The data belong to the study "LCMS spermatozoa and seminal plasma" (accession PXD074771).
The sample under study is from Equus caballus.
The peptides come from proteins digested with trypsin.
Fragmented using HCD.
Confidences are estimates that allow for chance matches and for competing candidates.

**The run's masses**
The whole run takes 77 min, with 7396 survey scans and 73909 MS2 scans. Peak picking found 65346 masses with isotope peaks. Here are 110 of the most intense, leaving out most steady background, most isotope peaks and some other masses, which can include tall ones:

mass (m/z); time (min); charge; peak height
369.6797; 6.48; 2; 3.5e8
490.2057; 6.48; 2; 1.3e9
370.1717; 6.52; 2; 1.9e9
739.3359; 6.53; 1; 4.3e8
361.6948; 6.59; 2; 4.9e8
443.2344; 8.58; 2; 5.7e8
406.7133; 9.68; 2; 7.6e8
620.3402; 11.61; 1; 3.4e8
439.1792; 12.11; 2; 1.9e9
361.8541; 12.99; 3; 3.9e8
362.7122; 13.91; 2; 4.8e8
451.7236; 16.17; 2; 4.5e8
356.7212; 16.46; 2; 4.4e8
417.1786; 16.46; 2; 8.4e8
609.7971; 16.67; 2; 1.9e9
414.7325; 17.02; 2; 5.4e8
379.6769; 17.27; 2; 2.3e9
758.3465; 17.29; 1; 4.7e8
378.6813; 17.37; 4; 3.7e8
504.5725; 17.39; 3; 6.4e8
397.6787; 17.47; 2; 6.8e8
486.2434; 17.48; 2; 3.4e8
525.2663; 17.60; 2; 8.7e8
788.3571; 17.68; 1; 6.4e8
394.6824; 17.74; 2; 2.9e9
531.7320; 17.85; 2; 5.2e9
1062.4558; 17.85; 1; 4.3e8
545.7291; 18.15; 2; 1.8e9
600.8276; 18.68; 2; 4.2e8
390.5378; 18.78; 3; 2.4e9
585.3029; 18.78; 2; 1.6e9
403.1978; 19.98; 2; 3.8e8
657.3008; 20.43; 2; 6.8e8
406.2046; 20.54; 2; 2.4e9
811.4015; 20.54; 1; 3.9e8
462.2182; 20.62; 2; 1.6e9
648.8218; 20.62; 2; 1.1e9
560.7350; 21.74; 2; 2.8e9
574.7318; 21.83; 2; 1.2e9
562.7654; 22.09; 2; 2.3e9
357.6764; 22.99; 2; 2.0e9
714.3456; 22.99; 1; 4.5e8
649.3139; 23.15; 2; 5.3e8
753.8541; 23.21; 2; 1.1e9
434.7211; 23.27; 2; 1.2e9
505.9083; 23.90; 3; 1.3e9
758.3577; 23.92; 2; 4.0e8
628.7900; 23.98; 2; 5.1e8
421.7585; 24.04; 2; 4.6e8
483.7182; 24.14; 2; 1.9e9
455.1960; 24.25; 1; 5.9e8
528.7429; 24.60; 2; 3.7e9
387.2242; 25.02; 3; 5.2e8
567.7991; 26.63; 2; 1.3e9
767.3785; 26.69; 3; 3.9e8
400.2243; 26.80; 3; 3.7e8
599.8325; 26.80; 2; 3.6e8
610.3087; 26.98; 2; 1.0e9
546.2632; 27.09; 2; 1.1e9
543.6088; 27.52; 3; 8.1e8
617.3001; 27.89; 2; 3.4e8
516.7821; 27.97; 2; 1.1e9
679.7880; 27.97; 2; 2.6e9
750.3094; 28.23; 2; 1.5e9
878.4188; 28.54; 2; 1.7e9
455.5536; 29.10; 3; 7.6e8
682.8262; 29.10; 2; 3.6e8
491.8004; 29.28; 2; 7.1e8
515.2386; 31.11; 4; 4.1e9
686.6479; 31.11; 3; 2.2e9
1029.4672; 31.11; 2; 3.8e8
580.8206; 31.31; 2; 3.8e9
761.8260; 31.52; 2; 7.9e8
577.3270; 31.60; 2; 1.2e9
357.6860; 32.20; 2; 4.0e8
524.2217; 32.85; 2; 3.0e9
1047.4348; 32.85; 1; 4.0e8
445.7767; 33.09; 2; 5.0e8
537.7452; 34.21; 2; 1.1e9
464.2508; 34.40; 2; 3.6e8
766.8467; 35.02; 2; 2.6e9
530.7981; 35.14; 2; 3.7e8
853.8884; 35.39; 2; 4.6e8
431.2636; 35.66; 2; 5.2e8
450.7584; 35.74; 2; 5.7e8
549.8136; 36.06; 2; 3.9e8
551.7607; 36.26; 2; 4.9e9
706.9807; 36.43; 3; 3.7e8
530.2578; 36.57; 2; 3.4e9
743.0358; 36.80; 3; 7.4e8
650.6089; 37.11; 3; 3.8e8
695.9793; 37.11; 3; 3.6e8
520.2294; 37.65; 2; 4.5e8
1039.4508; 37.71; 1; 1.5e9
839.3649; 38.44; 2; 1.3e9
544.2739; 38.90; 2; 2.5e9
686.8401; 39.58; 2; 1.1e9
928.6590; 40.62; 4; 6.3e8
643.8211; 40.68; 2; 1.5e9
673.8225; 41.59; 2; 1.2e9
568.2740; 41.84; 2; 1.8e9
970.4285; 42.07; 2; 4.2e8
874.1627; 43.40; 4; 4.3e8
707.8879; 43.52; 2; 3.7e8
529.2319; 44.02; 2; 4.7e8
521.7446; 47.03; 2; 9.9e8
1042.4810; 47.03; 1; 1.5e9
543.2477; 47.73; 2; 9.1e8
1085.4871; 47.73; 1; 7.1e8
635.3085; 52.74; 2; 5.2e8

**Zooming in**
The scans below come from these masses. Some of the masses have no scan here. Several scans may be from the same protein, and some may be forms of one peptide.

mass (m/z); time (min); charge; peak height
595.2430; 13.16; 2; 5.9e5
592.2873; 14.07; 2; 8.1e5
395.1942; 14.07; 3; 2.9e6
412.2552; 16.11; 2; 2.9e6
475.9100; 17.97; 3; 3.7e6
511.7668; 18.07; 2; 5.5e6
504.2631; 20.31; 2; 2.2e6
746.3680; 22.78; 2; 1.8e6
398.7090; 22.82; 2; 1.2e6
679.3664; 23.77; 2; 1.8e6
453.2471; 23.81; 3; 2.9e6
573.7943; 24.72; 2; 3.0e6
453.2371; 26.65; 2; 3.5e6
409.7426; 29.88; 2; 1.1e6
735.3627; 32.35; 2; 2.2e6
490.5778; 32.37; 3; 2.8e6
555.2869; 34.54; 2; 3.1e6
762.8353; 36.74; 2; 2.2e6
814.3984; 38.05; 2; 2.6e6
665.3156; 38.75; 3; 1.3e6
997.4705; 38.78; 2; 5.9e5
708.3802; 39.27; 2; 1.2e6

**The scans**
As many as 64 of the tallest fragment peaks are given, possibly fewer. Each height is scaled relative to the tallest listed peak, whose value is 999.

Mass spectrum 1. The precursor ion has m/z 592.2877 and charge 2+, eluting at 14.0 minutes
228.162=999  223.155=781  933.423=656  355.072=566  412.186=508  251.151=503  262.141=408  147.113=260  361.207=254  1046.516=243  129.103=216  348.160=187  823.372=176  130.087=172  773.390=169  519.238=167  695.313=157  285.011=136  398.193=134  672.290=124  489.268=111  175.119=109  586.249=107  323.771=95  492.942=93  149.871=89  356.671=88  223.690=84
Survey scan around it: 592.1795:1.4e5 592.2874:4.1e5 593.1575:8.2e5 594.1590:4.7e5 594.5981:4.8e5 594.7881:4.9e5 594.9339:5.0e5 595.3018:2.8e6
Labelled peaks: y(1) = 147.113; y(2) = 262.141; y(3) = 361.207; y(4) = 489.268; y(6) = 773.390; y(7) = 933.423; y(8) = 1046.516; b(2) = 251.151; b(5) = 695.313; b(5)^2+ = 348.160; b(6) = 823.372; b(6)^2+ = 412.186; b(8)^2+ = 519.238; y(1)-H2O = 129.103; y(1)-NH3 = 130.087; a(2) = 223.155
Peptide call: HIC(+57.02)HFQVDK
Est. probability: 0.99
Protein: Dipeptidyl peptidase 4 (DPP4, A0A3Q2I3I7)

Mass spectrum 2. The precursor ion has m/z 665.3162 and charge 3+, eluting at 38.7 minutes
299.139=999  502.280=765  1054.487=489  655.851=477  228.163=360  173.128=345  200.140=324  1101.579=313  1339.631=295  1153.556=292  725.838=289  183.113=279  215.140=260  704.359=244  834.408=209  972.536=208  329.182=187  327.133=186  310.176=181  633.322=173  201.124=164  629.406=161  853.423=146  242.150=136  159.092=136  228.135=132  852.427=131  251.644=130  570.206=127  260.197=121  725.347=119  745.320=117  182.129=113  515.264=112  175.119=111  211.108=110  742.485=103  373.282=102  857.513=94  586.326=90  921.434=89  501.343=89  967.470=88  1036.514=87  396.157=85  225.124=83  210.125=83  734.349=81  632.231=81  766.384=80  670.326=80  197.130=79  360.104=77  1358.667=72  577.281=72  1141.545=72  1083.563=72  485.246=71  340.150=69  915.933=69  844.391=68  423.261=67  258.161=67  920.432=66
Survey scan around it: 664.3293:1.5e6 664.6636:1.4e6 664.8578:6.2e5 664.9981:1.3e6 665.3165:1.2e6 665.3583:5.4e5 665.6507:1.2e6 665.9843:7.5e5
Labelled peaks: y(2) = 310.176; y(3) = 423.261; y(4) = 586.326; y(6) = 852.427; y(8) = 1054.487; y(9) = 1153.556; y(9)^2+ = 577.281; y(10) = 1339.631; y(10)^2+ = 670.326; y(11)^2+ = 734.349; y(13)^2+ = 834.408; y(14)^2+ = 915.933; b(2) = 327.133; y(11)-H2O^2+ = 725.347; y(11)-NH3^2+ = 725.838; b(3)-H2O = 396.157; a(2) = 299.139; int. SLQ = 329.182; int. SLQW = 515.264; imm(W) = 159.092
Peptide call: YYSLQWVSDHEYLYK
Est. probability: 0.99
Protein: Dipeptidyl peptidase 4 (DPP4, A0A3Q2I3I7)
Probably co-isolated: QVEDDIQQLLK (2+, m/z 664.86): b(2) = 228.135; y(2) = 260.197; y(3) = 373.282; y(4) = 501.343; y(6) = 742.485; y(7) = 857.513; y(8) = 972.536; y(9) = 1101.579

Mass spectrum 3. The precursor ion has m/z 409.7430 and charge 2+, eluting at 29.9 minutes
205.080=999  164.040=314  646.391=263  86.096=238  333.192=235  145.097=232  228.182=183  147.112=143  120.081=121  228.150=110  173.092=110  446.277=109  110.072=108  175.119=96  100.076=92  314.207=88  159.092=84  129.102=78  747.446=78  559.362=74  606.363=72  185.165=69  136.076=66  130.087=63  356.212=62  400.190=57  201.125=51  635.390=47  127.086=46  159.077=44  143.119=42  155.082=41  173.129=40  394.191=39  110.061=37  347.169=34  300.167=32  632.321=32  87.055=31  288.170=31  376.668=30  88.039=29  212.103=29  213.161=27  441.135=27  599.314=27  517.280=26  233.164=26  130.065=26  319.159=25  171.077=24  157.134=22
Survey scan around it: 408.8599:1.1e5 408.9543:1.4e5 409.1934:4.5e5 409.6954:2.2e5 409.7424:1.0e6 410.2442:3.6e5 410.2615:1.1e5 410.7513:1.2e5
Labelled peaks: y(1) = 147.112; y(2) = 333.192; y(3) = 446.277; y(4) = 559.362; y(5) = 646.391; y(6) = 747.446; b(2) = 173.092; y(1)-H2O = 129.102; y(1)-NH3 = 130.087; b(2)-H2O = 155.082; a(2) = 145.097; int. SLL = 314.207; imm(L/I) = 86.096; imm(W) = 159.092
Peptide call: ATSLLWK
Est. probability: 0.99
Protein: Carboxylic ester hydrolase (LOC100051065, A0A3Q2LAR7)

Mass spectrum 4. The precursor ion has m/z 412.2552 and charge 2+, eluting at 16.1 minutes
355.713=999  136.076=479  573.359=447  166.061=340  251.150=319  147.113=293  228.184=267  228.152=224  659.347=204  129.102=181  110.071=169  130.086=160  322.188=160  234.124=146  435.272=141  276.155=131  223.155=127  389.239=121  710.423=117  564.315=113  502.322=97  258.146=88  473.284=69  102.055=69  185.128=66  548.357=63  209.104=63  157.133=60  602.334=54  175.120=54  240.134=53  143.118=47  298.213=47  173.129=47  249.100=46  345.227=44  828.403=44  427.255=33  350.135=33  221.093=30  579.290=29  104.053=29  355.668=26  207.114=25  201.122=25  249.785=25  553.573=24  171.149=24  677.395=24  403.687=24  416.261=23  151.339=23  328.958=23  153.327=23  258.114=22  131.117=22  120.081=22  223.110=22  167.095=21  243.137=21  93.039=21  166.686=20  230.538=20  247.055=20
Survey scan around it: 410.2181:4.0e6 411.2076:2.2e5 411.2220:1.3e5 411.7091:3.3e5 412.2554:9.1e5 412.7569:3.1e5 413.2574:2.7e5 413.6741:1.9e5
Labelled peaks: y(1) = 147.113; y(2) = 276.155; y(3) = 389.239; y(4) = 502.322; y(5) = 573.359; y(6) = 710.423; y(6)^2+ = 355.713; b(2) = 251.150; b(3) = 322.188; b(4) = 435.272; b(5) = 548.357; b(6) = 677.395; y(1)-H2O = 129.102; y(1)-NH3 = 130.086; y(2)-H2O = 258.146; a(2) = 223.155; int. AI-CO = 157.133; int. AI = 185.128; int. HA = 209.104; int. AIL = 298.213; int. AILE = 427.255; imm(E) = 102.055; imm(H) = 110.071
Peptide call: IHAILEK
Est. probability: 0.99
Protein: Aquaporin-3 (AQP7, A0A9L0QZ63)

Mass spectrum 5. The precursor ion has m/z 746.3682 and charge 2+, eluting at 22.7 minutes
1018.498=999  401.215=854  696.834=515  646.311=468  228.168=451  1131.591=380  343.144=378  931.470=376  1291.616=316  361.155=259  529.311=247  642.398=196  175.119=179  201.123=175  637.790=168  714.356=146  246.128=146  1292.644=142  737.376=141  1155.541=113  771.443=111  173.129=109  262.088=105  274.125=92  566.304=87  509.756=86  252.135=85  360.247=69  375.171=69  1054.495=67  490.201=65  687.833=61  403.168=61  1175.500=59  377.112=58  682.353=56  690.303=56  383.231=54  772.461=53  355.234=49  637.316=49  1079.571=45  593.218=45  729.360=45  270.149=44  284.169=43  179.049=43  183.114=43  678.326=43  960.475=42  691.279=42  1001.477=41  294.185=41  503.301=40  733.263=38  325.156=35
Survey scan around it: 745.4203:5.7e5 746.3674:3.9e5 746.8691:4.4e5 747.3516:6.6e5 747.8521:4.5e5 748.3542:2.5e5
Labelled peaks: y(1) = 175.119; y(3) = 401.215; y(4) = 529.311; y(5) = 642.398; y(6) = 771.443; y(7) = 931.470; y(8) = 1018.498; y(8)^2+ = 509.756; y(9) = 1131.591; y(9)^2+ = 566.304; y(10) = 1291.616; y(10)^2+ = 646.311; y(11)^2+ = 696.834; b(2) = 201.123; b(3) = 361.155; y(8)-NH3 = 1001.477; y(10)-H2O^2+ = 637.316; y(10)-NH3^2+ = 637.790; y(11)-H2O^2+ = 687.833; b(2)-H2O = 183.114; b(3)-H2O = 343.144; a(2) = 173.129; precursor-H2O^2+ = 737.376; int. C(+57.02)L-CO = 246.128; int. TC(+57.02) = 262.088; int. C(+57.02)L = 274.125; int. TC(+57.02)L = 375.171; int. SC(+57.02)E = 377.112; int. C(+57.02)EL = 403.168; int. LSC(+57.02)E = 490.201
Peptide call: VTC(+57.02)LSC(+57.02)ELKPER
Est. probability: 0.99
Protein: Dipeptidyl peptidase 4 (DPP4, A0A3Q2I3I7)

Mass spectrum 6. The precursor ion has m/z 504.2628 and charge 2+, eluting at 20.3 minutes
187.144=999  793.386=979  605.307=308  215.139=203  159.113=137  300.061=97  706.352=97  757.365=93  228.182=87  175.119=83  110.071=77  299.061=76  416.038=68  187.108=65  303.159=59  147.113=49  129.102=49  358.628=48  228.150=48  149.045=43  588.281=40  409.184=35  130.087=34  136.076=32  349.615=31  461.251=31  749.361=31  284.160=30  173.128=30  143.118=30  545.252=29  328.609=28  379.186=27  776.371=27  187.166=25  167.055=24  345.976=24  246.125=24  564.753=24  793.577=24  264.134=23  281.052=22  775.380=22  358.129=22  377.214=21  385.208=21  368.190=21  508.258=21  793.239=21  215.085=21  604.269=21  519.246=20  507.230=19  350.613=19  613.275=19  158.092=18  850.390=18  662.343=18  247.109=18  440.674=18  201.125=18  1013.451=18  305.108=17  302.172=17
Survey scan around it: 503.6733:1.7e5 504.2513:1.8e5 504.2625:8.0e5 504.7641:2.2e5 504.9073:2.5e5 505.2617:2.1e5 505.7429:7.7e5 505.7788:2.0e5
Labelled peaks: y(1) = 175.119; y(3) = 377.214; y(4) = 508.258; y(5) = 605.307; y(5)^2+ = 303.159; y(6) = 706.352; y(7) = 793.386; b(2) = 215.139; b(3) = 302.172; y(1)-NH3 = 158.092; y(5)-NH3 = 588.281; y(7)-H2O = 775.380; b(3)-H2O = 284.160; b(4)-H2O = 385.208; a(2) = 187.144; int. IS-CO = 173.128; int. IS = 201.125
Peptide call: TISTPMTTR
Est. probability: 0.99
Protein: Aquaporin-3 (AQP7, A0A9L0QZ63)

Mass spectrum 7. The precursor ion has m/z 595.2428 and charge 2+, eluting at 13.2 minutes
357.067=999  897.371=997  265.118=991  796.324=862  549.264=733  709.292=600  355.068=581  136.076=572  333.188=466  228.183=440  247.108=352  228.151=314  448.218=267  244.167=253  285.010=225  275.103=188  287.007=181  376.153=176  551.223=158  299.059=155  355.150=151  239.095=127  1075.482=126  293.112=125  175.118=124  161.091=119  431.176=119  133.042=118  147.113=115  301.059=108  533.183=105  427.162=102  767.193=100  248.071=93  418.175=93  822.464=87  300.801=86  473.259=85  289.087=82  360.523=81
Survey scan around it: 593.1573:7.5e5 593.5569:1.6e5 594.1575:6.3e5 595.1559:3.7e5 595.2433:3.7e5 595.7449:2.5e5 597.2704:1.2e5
Labelled peaks: y(1) = 175.118; y(3) = 333.188; y(4) = 448.218; y(5) = 549.264; y(6) = 709.292; y(6)^2+ = 355.150; y(7) = 796.324; y(8) = 897.371; b(2) = 293.112; b(2)-H2O = 275.103; b(3)-H2O = 376.153; a(2) = 265.118; int. SC(+57.02) = 248.071; imm(C(cam)) = 133.042; imm(Y) = 136.076
Peptide call: EYTSC(+57.02)TDTGR
Est. probability: 0.99
Protein: 72 kDa type IV collagenase (MMP2, A0A3Q2H348)

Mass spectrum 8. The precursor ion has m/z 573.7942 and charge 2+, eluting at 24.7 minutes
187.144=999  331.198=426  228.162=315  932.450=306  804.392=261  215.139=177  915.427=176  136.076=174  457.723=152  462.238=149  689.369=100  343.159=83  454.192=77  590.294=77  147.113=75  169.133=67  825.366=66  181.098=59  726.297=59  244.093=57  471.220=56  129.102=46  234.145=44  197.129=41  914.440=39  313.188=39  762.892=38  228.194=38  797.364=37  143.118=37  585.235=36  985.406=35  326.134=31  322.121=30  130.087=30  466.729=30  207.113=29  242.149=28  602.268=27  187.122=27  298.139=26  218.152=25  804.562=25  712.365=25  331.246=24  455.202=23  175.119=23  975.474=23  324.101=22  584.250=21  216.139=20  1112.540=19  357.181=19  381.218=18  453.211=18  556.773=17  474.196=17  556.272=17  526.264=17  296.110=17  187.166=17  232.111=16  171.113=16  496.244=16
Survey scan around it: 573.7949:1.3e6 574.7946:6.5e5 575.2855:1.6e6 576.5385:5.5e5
Labelled peaks: y(1) = 147.113; y(2) = 234.145; y(3) = 331.198; y(4) = 462.238; y(5) = 590.294; y(6) = 689.369; y(7) = 804.392; y(8) = 932.450; y(8)^2+ = 466.729; b(2) = 215.139; y(1)-H2O = 129.102; y(1)-NH3 = 130.087; y(3)-H2O = 313.188; y(8)-H2O = 914.440; y(8)-NH3 = 915.427; y(8)-H2O^2+ = 457.723; b(2)-H2O = 197.129; a(2) = 187.144; int. LQ = 242.149; int. QD = 244.093; int. QDV = 343.159; int. QDVQ = 471.220
Peptide call: TLQDVQMPSK
Est. probability: 0.99
Protein: Dipeptidyl peptidase 4 (DPP4, A0A3Q2I3I7)

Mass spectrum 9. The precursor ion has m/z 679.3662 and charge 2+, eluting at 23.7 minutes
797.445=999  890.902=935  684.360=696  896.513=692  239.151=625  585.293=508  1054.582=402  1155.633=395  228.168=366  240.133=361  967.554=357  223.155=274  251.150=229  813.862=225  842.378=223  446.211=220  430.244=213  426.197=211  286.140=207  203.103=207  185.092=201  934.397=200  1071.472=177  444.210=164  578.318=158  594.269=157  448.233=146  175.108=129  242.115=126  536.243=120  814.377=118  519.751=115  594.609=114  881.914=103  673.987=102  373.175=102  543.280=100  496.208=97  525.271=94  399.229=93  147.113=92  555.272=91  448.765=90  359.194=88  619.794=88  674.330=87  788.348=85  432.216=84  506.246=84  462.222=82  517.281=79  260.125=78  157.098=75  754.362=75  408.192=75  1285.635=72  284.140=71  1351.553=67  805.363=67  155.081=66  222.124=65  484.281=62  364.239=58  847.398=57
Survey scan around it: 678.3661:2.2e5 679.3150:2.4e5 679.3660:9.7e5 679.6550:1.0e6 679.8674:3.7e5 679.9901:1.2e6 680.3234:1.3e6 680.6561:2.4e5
Labelled peaks: y(3) = 448.233; y(4) = 585.293; y(5) = 684.360; y(6) = 797.445; y(6)^2+ = 399.229; y(7) = 896.513; y(7)^2+ = 448.765; y(8) = 967.554; y(8)^2+ = 484.281; y(9) = 1054.582; y(10) = 1155.633; y(10)^2+ = 578.318; b(2) = 203.103; b(5) = 462.222; b(2)-H2O = 185.092; b(3)-H2O = 286.140; b(4)-H2O = 373.175; b(5)-H2O = 444.210; b(6)-H2O = 543.280; a(2) = 175.108; int. TSA-H2O = 242.115; int. TSA = 260.125; int. TSAV = 359.194
Peptide call: TTTSAVIVHC(+57.02)LR
Est. probability: 0.99
Protein: Carboxylic ester hydrolase (LOC100051065, A0A3Q2LAR7)
Probably co-isolated: QKPGPEDTLHEQC(+57.02)SPWK (3+, m/z 679.66): y(1) = 147.113; y(3) = 430.244; y(4) = 517.281; y(6) = 805.363; y(8) = 1071.472

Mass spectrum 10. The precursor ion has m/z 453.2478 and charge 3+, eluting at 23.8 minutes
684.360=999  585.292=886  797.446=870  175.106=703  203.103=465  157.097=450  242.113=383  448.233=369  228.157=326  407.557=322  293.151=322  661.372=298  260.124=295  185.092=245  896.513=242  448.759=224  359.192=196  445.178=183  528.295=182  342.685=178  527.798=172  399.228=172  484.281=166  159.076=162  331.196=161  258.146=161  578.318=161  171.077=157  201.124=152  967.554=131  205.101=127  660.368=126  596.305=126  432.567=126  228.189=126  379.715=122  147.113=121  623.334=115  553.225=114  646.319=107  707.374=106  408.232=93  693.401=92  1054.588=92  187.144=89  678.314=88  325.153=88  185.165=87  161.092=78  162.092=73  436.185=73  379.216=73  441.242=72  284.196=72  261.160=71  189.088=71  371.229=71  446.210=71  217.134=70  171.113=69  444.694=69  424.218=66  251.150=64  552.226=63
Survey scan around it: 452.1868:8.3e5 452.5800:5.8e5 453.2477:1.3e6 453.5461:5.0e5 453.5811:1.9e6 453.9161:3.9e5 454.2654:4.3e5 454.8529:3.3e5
The same neutral mass as scan 9, in a different charge state and at about the same time. The peaks in common include that scan's y(6), y(6)^2+, y(7), y(7)^2+, y(8), y(8)^2+, y(9) and y(10)^2+.
Labelled peaks: y(3) = 448.233; y(4) = 585.292; y(4)^2+ = 293.151; y(5) = 684.360; y(5)^2+ = 342.685; y(6) = 797.446; y(6)^2+ = 399.228; y(7) = 896.513; y(7)^2+ = 448.759; y(8) = 967.554; y(8)^2+ = 484.281; y(9) = 1054.588; y(9)^2+ = 527.798; y(10)^2+ = 578.318; b(2) = 203.103; b(2)-H2O = 185.092; a(2) = 175.106; int. SA = 159.076; int. TS-CO = 161.092; int. TS-H2O = 171.077; int. AV = 171.113; int. TS = 189.088; int. TSA-H2O = 242.113; int. SAV = 258.146; int. TSA = 260.124; int. AVI = 284.196; int. TSAV = 359.192; int. SAVI = 371.229; y(9)^2+ iso1 = 528.295
Peptide call: TTTSAVIVHC(+57.02)LR
Est. probability: 0.99
Protein: Carboxylic ester hydrolase (LOC100051065, A0A3Q2LAR7)

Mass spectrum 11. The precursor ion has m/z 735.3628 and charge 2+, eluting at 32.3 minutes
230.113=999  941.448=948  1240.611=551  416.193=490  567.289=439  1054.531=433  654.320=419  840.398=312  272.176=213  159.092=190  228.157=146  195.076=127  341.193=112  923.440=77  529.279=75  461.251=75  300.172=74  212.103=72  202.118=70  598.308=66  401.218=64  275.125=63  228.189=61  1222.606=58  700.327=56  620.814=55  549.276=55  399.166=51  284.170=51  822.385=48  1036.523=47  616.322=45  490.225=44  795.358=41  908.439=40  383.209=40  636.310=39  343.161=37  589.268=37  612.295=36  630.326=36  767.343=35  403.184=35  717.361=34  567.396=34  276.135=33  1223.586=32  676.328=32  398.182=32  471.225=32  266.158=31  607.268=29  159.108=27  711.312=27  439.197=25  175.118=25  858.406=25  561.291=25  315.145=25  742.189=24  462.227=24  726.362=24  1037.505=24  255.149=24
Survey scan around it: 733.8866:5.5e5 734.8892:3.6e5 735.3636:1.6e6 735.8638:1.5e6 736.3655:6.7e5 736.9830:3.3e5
Labelled peaks: y(2) = 284.170; y(3) = 341.193; y(5) = 567.289; y(6) = 654.320; y(7) = 840.398; y(8) = 941.448; y(8)^2+ = 471.225; y(9) = 1054.531; y(10) = 1240.611; y(10)^2+ = 620.814; b(2) = 230.113; b(3) = 416.193; b(4) = 529.279; b(5) = 630.326; y(5)-H2O = 549.276; y(6)-H2O = 636.310; y(7)-H2O = 822.385; y(8)-H2O = 923.440; y(8)-H2O^2+ = 462.227; y(9)-H2O = 1036.523; y(9)-NH3 = 1037.505; y(10)-H2O = 1222.606; y(10)-NH3 = 1223.586; y(10)-NH3^2+ = 612.295; y(11)-NH3^2+ = 676.328; b(2)-H2O = 212.103; b(3)-H2O = 398.182; b(3)-NH3 = 399.166; a(2) = 202.118; precursor-H2O^2+ = 726.362; int. WI-CO = 272.176; int. WI = 300.172; int. QW = 315.145; int. WIT-H2O = 383.209; int. WIT = 401.218; imm(W) = 159.092
Peptide call: TQWITWSPEGHK
Est. probability: 0.99
Protein: Dipeptidyl peptidase 4 (DPP4, A0A3Q2I3I7)

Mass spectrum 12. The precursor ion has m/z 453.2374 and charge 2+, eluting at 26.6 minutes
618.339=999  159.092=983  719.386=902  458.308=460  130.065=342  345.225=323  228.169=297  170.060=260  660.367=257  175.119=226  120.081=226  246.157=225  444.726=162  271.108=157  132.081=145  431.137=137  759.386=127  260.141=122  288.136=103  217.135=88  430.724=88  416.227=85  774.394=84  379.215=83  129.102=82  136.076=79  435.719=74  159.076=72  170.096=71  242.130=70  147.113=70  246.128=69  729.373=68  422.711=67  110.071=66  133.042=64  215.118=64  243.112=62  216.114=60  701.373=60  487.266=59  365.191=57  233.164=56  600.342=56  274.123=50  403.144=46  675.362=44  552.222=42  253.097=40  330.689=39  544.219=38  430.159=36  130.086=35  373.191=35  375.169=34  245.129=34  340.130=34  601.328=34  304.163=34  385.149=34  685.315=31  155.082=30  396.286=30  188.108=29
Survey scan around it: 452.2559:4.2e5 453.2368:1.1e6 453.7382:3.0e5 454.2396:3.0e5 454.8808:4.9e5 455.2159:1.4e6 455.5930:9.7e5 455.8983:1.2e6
Labelled peaks: y(1) = 175.119; y(2) = 246.157; y(3) = 345.225; y(4) = 458.308; y(5) = 618.339; y(6) = 719.386; b(2) = 288.136; y(6)-H2O = 701.373; b(3)-H2O = 430.159; a(2) = 260.141; precursor-NH3^2+ = 444.726; int. C(+57.02)L-CO = 246.128; int. C(+57.02)L = 274.123; int. C(+57.02)LV = 373.191; int. TC(+57.02)L = 375.169; imm(C(cam)) = 133.042; imm(W) = 159.092
Peptide call: WTC(+57.02)LVAR
Est. probability: 0.99
Protein: Dipeptidyl peptidase 4 (DPP4, A0A3Q2I3I7)

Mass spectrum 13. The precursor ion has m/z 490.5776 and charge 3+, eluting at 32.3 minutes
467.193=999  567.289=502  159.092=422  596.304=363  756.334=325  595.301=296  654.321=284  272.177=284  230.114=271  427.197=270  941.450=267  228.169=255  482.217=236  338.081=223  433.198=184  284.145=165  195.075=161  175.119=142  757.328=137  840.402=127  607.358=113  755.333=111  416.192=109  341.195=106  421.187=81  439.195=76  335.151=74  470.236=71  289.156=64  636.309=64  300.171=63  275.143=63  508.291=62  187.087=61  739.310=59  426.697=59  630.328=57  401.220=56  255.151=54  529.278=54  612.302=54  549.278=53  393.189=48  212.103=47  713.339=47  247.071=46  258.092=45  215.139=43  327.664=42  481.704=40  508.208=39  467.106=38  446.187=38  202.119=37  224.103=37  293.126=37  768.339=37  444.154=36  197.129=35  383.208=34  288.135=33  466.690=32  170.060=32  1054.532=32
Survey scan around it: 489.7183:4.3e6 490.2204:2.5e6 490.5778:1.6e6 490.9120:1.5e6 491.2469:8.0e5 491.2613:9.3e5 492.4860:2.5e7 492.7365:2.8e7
Same neutral mass as scan 11, at another charge and at about the same time. The peaks in common include scan 11's b(4), b(5), y(3), y(5), y(6), y(7), y(8) and y(9).
Labelled peaks: y(3) = 341.195; y(4) = 470.236; y(5) = 567.289; y(5)^2+ = 284.145; y(6) = 654.321; y(6)^2+ = 327.664; y(7) = 840.402; y(8) = 941.450; y(9) = 1054.532; b(2) = 230.114; b(3) = 416.192; b(4) = 529.278; b(5) = 630.328; y(5)-H2O = 549.278; y(5)-H2O^2+ = 275.143; y(6)-H2O = 636.309; y(10)-NH3^2+ = 612.302; b(2)-H2O = 212.103; a(2) = 202.119; int. WIT-H2O = 383.208; int. WIT = 401.220; int. PEGH = 421.187; imm(W) = 159.092
Peptide call: TQWITWSPEGHK
Est. probability: 0.99
Protein: Dipeptidyl peptidase 4 (DPP4, A0A3Q2I3I7)

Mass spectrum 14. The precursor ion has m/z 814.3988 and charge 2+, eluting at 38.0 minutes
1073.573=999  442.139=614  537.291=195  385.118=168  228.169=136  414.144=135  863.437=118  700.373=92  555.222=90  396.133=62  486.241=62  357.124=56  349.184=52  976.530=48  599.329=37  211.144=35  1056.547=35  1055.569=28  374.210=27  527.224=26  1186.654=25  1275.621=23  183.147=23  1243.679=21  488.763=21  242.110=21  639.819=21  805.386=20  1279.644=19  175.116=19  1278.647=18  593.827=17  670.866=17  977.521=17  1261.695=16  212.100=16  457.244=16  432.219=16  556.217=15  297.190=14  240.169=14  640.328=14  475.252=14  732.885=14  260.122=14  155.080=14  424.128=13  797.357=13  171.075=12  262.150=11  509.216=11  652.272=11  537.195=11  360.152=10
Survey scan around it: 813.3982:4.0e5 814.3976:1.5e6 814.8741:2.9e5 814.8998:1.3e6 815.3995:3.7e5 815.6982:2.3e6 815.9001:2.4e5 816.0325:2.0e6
Labelled peaks: y(1) = 175.116; y(2) = 262.150; y(3) = 349.184; y(4) = 486.241; y(5) = 599.329; y(6) = 700.373; y(7) = 863.437; y(7)^2+ = 432.219; y(8) = 976.530; y(8)^2+ = 488.763; y(9) = 1073.573; y(9)^2+ = 537.291; y(10) = 1186.654; y(10)^2+ = 593.827; y(11) = 1243.679; y(12)^2+ = 670.866; b(4) = 385.118; b(5) = 442.139; b(6) = 555.222; b(7) = 652.272; y(9)-H2O = 1055.569; y(9)-NH3 = 1056.547; b(5)-H2O = 424.128; a(4) = 357.124; a(5) = 414.144; a(6) = 527.224; precursor-H2O^2+ = 805.386; int. GP = 155.080; int. LP-CO = 183.147; int. LP = 211.144; int. PLY = 374.210; int. PLYT = 475.252
Peptide call: C(+39.99)SGPGLPLYTLHSSR
Est. probability: 0.70
Protein: Dipeptidyl peptidase 4 (DPP4, A0A3Q2I3I7), if the peptide is right

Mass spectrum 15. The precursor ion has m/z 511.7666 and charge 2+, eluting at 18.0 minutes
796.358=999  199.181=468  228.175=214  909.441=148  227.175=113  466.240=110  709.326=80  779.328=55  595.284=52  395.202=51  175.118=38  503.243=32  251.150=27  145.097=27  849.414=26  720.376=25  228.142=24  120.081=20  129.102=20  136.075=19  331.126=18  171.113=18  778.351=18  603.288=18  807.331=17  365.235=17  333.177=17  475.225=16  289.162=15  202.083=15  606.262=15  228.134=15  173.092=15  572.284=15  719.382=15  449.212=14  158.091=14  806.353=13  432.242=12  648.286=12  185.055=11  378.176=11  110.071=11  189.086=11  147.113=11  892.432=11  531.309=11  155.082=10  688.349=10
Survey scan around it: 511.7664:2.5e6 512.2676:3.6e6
Labelled peaks: y(1) = 175.118; y(3) = 395.202; y(4) = 466.240; y(5) = 595.284; y(6) = 709.326; y(7) = 796.358; y(8) = 909.441; b(2) = 227.175; y(1)-NH3 = 158.091; y(3)-NH3 = 378.176; y(4)-NH3 = 449.212; y(7)-H2O = 778.351; y(7)-NH3 = 779.328; a(2) = 199.181; int. SN = 202.083; int. SNE = 331.126; imm(Y) = 136.075
Peptide call: IISNEAGYR
Est. probability: 0.99
Protein: Dipeptidyl peptidase 4 (DPP4, A0A3Q2I3I7)

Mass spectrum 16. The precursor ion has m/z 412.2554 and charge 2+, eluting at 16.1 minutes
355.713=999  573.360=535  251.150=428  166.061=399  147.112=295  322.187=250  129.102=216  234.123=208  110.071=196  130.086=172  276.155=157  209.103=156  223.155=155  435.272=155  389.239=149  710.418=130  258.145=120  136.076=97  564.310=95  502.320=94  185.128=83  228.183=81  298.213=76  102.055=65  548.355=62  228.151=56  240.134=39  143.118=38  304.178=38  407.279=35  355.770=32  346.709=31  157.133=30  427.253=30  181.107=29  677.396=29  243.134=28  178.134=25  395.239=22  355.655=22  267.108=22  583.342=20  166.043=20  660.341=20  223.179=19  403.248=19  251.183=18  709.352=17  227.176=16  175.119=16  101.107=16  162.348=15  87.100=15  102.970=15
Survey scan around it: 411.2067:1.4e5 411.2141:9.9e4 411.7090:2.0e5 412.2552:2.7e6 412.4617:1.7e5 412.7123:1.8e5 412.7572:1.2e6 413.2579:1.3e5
The same precursor as scan 4 and at about the same time. Shared peaks include scan 4's b(6), y(1), y(2), y(3), y(4), y(5), y(6) and y(6)^2+.
Labelled peaks: y(1) = 147.112; y(2) = 276.155; y(3) = 389.239; y(4) = 502.320; y(5) = 573.360; y(6) = 710.418; y(6)^2+ = 355.713; b(2) = 251.150; b(3) = 322.187; b(4) = 435.272; b(5) = 548.355; b(6) = 677.396; y(1)-H2O = 129.102; y(1)-NH3 = 130.086; y(2)-H2O = 258.145; y(6)-H2O^2+ = 346.709; b(3)-H2O = 304.178; a(2) = 223.155; a(4) = 407.279; precursor-H2O^2+ = 403.248; int. AI-CO = 157.133; int. HA-CO = 181.107; int. AI = 185.128; int. HA = 209.103; int. IL = 227.176; int. LE = 243.134; int. AIL = 298.213; int. AILE = 427.253; imm(K) = 101.107; imm(E) = 102.055; imm(H) = 110.071
Peptide call: IHAILEK
Est. probability: 0.99
Protein: Aquaporin-3 (AQP7, A0A9L0QZ63)

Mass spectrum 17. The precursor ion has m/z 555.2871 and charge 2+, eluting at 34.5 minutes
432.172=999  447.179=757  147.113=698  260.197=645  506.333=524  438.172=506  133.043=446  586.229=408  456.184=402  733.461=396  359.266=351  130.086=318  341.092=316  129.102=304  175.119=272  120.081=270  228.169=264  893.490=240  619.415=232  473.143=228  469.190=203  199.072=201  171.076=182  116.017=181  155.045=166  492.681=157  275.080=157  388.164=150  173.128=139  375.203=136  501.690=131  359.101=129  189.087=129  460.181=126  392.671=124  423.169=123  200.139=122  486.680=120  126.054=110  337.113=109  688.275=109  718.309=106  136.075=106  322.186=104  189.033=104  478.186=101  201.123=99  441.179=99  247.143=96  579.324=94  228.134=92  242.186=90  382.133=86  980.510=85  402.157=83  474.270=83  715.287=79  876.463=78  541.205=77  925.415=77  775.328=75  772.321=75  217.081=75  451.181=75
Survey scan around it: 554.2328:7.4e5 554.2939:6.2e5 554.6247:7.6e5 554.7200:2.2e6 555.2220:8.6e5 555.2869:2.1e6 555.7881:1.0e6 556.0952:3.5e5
Labelled peaks: y(1) = 147.113; y(2) = 260.197; y(3) = 359.266; y(4) = 506.333; y(5) = 619.415; y(6) = 733.461; y(7) = 893.490; b(2) = 217.081; y(1)-H2O = 129.102; y(1)-NH3 = 130.086; y(2)-H2O = 242.186; y(7)-NH3 = 876.463; b(2)-H2O = 199.072; b(3)-H2O = 359.101; b(4)-H2O = 473.143; b(5)-H2O = 586.229; a(2) = 189.087; int. NLF = 375.203; int. C(+57.02)NL = 388.164; int. NLFV = 474.270; imm(F) = 120.081; imm(C(cam)) = 133.043
Peptide call: ESC(+57.02)NLFVLK
Est. probability: 0.99
Protein: 72 kDa type IV collagenase (MMP2, A0A3Q2H348)

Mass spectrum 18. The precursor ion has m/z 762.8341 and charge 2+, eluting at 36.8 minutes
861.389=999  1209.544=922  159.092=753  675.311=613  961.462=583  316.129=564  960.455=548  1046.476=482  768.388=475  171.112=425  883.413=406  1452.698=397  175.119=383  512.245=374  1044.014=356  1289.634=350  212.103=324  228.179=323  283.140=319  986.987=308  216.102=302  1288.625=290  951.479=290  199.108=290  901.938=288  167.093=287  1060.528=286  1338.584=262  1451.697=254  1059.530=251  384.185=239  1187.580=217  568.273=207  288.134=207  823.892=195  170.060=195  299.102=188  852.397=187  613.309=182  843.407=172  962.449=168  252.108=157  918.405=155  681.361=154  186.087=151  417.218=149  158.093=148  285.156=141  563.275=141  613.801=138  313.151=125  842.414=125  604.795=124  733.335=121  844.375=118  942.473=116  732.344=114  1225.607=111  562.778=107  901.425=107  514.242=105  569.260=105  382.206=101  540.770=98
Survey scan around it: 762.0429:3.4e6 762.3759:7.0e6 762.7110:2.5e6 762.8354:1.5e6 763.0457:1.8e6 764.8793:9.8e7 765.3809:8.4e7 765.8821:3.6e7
Labelled peaks: y(1) = 175.119; y(4) = 568.273; y(5) = 681.361; y(6) = 768.388; y(7) = 883.413; y(8) = 1046.476; y(9) = 1209.544; y(10) = 1338.584; b(2) = 316.129; y(1)-NH3 = 158.093; a(2) = 288.134; imm(W) = 159.092
Peptide call: WEYYDSIYTER
Est. probability: 0.99
Protein: Dipeptidyl peptidase 4 (DPP4, A0A3Q2I3I7)

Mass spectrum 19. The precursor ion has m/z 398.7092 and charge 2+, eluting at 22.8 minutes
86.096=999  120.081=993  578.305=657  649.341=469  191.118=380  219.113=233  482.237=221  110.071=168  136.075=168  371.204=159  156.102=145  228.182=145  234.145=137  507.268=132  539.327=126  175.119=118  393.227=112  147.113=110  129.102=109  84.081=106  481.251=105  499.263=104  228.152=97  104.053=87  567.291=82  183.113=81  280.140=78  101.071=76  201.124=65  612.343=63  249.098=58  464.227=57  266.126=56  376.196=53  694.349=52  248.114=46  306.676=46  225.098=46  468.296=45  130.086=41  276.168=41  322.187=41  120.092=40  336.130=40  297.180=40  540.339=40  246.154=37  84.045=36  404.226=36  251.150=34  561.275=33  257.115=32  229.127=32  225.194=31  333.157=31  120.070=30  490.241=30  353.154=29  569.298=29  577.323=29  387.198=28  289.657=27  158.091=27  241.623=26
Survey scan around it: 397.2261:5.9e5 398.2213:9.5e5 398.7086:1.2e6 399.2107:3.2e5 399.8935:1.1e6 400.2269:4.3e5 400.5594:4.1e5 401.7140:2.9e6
Labelled peaks: y(1) = 175.119; y(2) = 246.154; y(3) = 393.227; y(4) = 507.268; y(5) = 578.305; y(5)^2+ = 289.657; y(6) = 649.341; b(2) = 219.113; y(1)-NH3 = 158.091; y(2)-NH3 = 229.127; y(3)-NH3 = 376.196; y(4)-NH3 = 490.241; y(5)-NH3 = 561.275; a(2) = 191.118; int. ANF = 333.157; imm(F) = 120.081
Peptide call: FAANFAR
Est. probability: 0.99
Protein: Carboxylic ester hydrolase (LOC100051065, A0A3Q2LAR7)

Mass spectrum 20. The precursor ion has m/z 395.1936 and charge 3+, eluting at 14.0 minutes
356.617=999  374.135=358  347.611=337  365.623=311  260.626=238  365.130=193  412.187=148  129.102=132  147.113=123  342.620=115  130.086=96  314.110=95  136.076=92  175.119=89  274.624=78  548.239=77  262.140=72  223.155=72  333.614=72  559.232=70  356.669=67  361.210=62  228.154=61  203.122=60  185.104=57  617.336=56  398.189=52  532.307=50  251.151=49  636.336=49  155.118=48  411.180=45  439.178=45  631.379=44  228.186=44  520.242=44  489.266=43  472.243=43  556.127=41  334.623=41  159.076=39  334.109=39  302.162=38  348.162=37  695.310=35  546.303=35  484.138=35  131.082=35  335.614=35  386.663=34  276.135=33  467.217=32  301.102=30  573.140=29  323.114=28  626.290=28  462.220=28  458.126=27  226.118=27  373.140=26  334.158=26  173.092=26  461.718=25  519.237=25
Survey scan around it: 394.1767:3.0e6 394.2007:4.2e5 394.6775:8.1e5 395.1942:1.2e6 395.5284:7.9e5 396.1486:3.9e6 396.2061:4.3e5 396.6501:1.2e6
The same neutral mass as scan 1, in a different charge state and at about the same time. Recurring here: that scan's b(5), b(5)^2+, b(6)^2+, b(8)^2+, y(1), y(2), y(3) and y(4).
Labelled peaks: y(1) = 147.113; y(2) = 262.140; y(3) = 361.210; y(4) = 489.266; y(5) = 636.336; y(7)^2+ = 467.217; b(2) = 251.151; b(3) = 411.180; b(4) = 548.239; b(4)^2+ = 274.624; b(5) = 695.310; b(5)^2+ = 348.162; b(6)^2+ = 412.187; b(7)^2+ = 461.718; b(8)^2+ = 519.237; y(1)-H2O = 129.102; y(1)-NH3 = 130.086; y(4)-NH3 = 472.243; a(2) = 223.155; a(4) = 520.242; b(7)^2+ iso1 = 462.220
Peptide call: HIC(+57.02)HFQVDK
Est. probability: 0.99
Protein: Dipeptidyl peptidase 4 (DPP4, A0A3Q2I3I7)

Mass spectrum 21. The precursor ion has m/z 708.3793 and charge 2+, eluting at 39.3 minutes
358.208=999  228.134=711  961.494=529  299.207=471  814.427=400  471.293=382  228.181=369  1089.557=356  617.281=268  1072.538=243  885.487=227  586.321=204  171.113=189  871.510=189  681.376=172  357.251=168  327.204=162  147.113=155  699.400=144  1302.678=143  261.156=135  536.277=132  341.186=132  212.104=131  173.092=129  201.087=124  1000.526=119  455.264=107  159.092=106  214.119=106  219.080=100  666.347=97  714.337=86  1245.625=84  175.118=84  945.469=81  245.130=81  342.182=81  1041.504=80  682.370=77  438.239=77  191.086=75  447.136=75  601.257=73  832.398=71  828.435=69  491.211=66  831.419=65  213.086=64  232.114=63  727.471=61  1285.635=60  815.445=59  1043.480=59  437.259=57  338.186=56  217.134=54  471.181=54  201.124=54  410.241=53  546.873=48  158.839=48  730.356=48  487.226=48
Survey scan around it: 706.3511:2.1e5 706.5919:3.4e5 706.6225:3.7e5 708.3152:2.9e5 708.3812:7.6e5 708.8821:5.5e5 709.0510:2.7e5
Labelled peaks: y(1) = 147.113; y(2) = 261.156; y(3) = 358.208; y(4) = 471.293; y(5) = 586.321; y(6) = 699.400; y(7) = 814.427; y(8) = 961.494; y(9) = 1089.557; y(12) = 1302.678; b(2) = 171.113; b(3) = 228.134; b(4) = 327.204; b(5) = 455.264; b(9) = 945.469; y(3)-NH3 = 341.186; y(6)-NH3 = 682.370; y(9)-NH3 = 1072.538; y(9)-H2O^2+ = 536.277; y(12)-NH3 = 1285.635; b(5)-NH3 = 438.239; a(4) = 299.207; int. PN = 212.104; int. GGV = 214.119; int. FDID = 491.211
Peptide call: LGGVQFDIDLPNK
Est. probability: 0.99
Protein: Copper transport protein ATOX1 (A0A9L0RWE3)

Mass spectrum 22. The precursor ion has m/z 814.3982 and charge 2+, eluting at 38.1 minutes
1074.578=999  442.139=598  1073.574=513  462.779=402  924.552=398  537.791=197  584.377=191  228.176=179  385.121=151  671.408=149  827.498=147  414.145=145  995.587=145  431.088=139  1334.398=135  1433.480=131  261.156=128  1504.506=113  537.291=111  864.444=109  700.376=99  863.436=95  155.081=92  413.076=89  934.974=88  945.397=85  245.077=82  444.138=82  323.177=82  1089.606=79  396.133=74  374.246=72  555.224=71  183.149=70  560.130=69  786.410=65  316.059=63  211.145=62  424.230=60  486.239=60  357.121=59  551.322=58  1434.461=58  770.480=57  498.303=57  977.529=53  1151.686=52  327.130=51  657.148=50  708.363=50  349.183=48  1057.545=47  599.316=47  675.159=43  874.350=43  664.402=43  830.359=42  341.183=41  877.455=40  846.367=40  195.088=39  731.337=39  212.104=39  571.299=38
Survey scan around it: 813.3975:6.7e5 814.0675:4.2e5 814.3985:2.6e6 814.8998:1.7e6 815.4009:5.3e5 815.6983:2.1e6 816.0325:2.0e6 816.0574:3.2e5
Labelled peaks: y(3) = 349.183; y(4) = 486.239; y(6) = 700.376; y(7) = 863.436; y(9) = 1073.574; y(9)^2+ = 537.291; b(4) = 385.121; b(5) = 442.139; b(6) = 555.224; a(4) = 357.121; a(5) = 414.145; int. GPG = 212.104
Peptide call: C(+39.99)SGPGLPLYTLHSSR
Est. probability: 0.70
Protein: Dipeptidyl peptidase 4 (DPP4, A0A3Q2I3I7), if the peptide is right

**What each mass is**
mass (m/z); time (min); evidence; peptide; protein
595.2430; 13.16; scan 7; EYTSC(+57.02)TDTGR; MMP2
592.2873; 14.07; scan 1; HIC(+57.02)HFQVDK; DPP4
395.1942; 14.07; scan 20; HIC(+57.02)HFQVDK; DPP4
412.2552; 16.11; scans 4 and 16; IHAILEK; AQP7
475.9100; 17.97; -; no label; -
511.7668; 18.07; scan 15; IISNEAGYR; DPP4
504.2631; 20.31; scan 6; TISTPMTTR; AQP7
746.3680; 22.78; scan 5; VTC(+57.02)LSC(+57.02)ELKPER; DPP4
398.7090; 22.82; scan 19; FAANFAR; Carboxylic ester hydrolase (A0A3Q2LAR7)
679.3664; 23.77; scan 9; TTTSAVIVHC(+57.02)LR; Carboxylic ester hydrolase (A0A3Q2LAR7)
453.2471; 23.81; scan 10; TTTSAVIVHC(+57.02)LR; Carboxylic ester hydrolase (A0A3Q2LAR7)
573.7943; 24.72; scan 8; TLQDVQMPSK; DPP4
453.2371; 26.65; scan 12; WTC(+57.02)LVAR; DPP4
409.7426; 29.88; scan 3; ATSLLWK; Carboxylic ester hydrolase (A0A3Q2LAR7)
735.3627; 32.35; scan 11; TQWITWSPEGHK; DPP4
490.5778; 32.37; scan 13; TQWITWSPEGHK; DPP4
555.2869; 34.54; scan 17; ESC(+57.02)NLFVLK; MMP2
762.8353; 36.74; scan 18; WEYYDSIYTER; DPP4
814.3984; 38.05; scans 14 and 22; C(+39.99)SGPGLPLYTLHSSR (uncertain); DPP4, if the peptide is right
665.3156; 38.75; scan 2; YYSLQWVSDHEYLYK; DPP4
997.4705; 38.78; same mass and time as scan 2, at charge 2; YYSLQWVSDHEYLYK; DPP4
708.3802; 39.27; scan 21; LGGVQFDIDLPNK; Copper transport protein ATOX1 (A0A9L0RWE3)

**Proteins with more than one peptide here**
- Scans 1, 2, 5, 8, 11, 12, 13, 15, 18 and 20: 8 peptides of Dipeptidyl peptidase 4 (DPP4, A0A3Q2I3I7). These scans cover residues 73-87, 168-179, 353-359, 390-407, 458-469, 519-528 and 675-685 of its 782 residues. Scans 14 and 22 may belong here too.
- Scans 3, 9, 10 and 19: 3 peptides of Carboxylic ester hydrolase (LOC100051065, A0A3Q2LAR7). These scans cover residues 275-286, 376-382 and 497-503 of its 565 residues.
- Scans 4, 6 and 16: 2 peptides of Aquaporin-3 (AQP7, A0A9L0QZ63). These scans cover residues 16-31 of its 341 residues.
- Scans 7 and 17: 2 peptides of 72 kDa type IV collagenase (MMP2, A0A3Q2H348). These scans cover residues 64-72 and 244-253 of its 659 residues.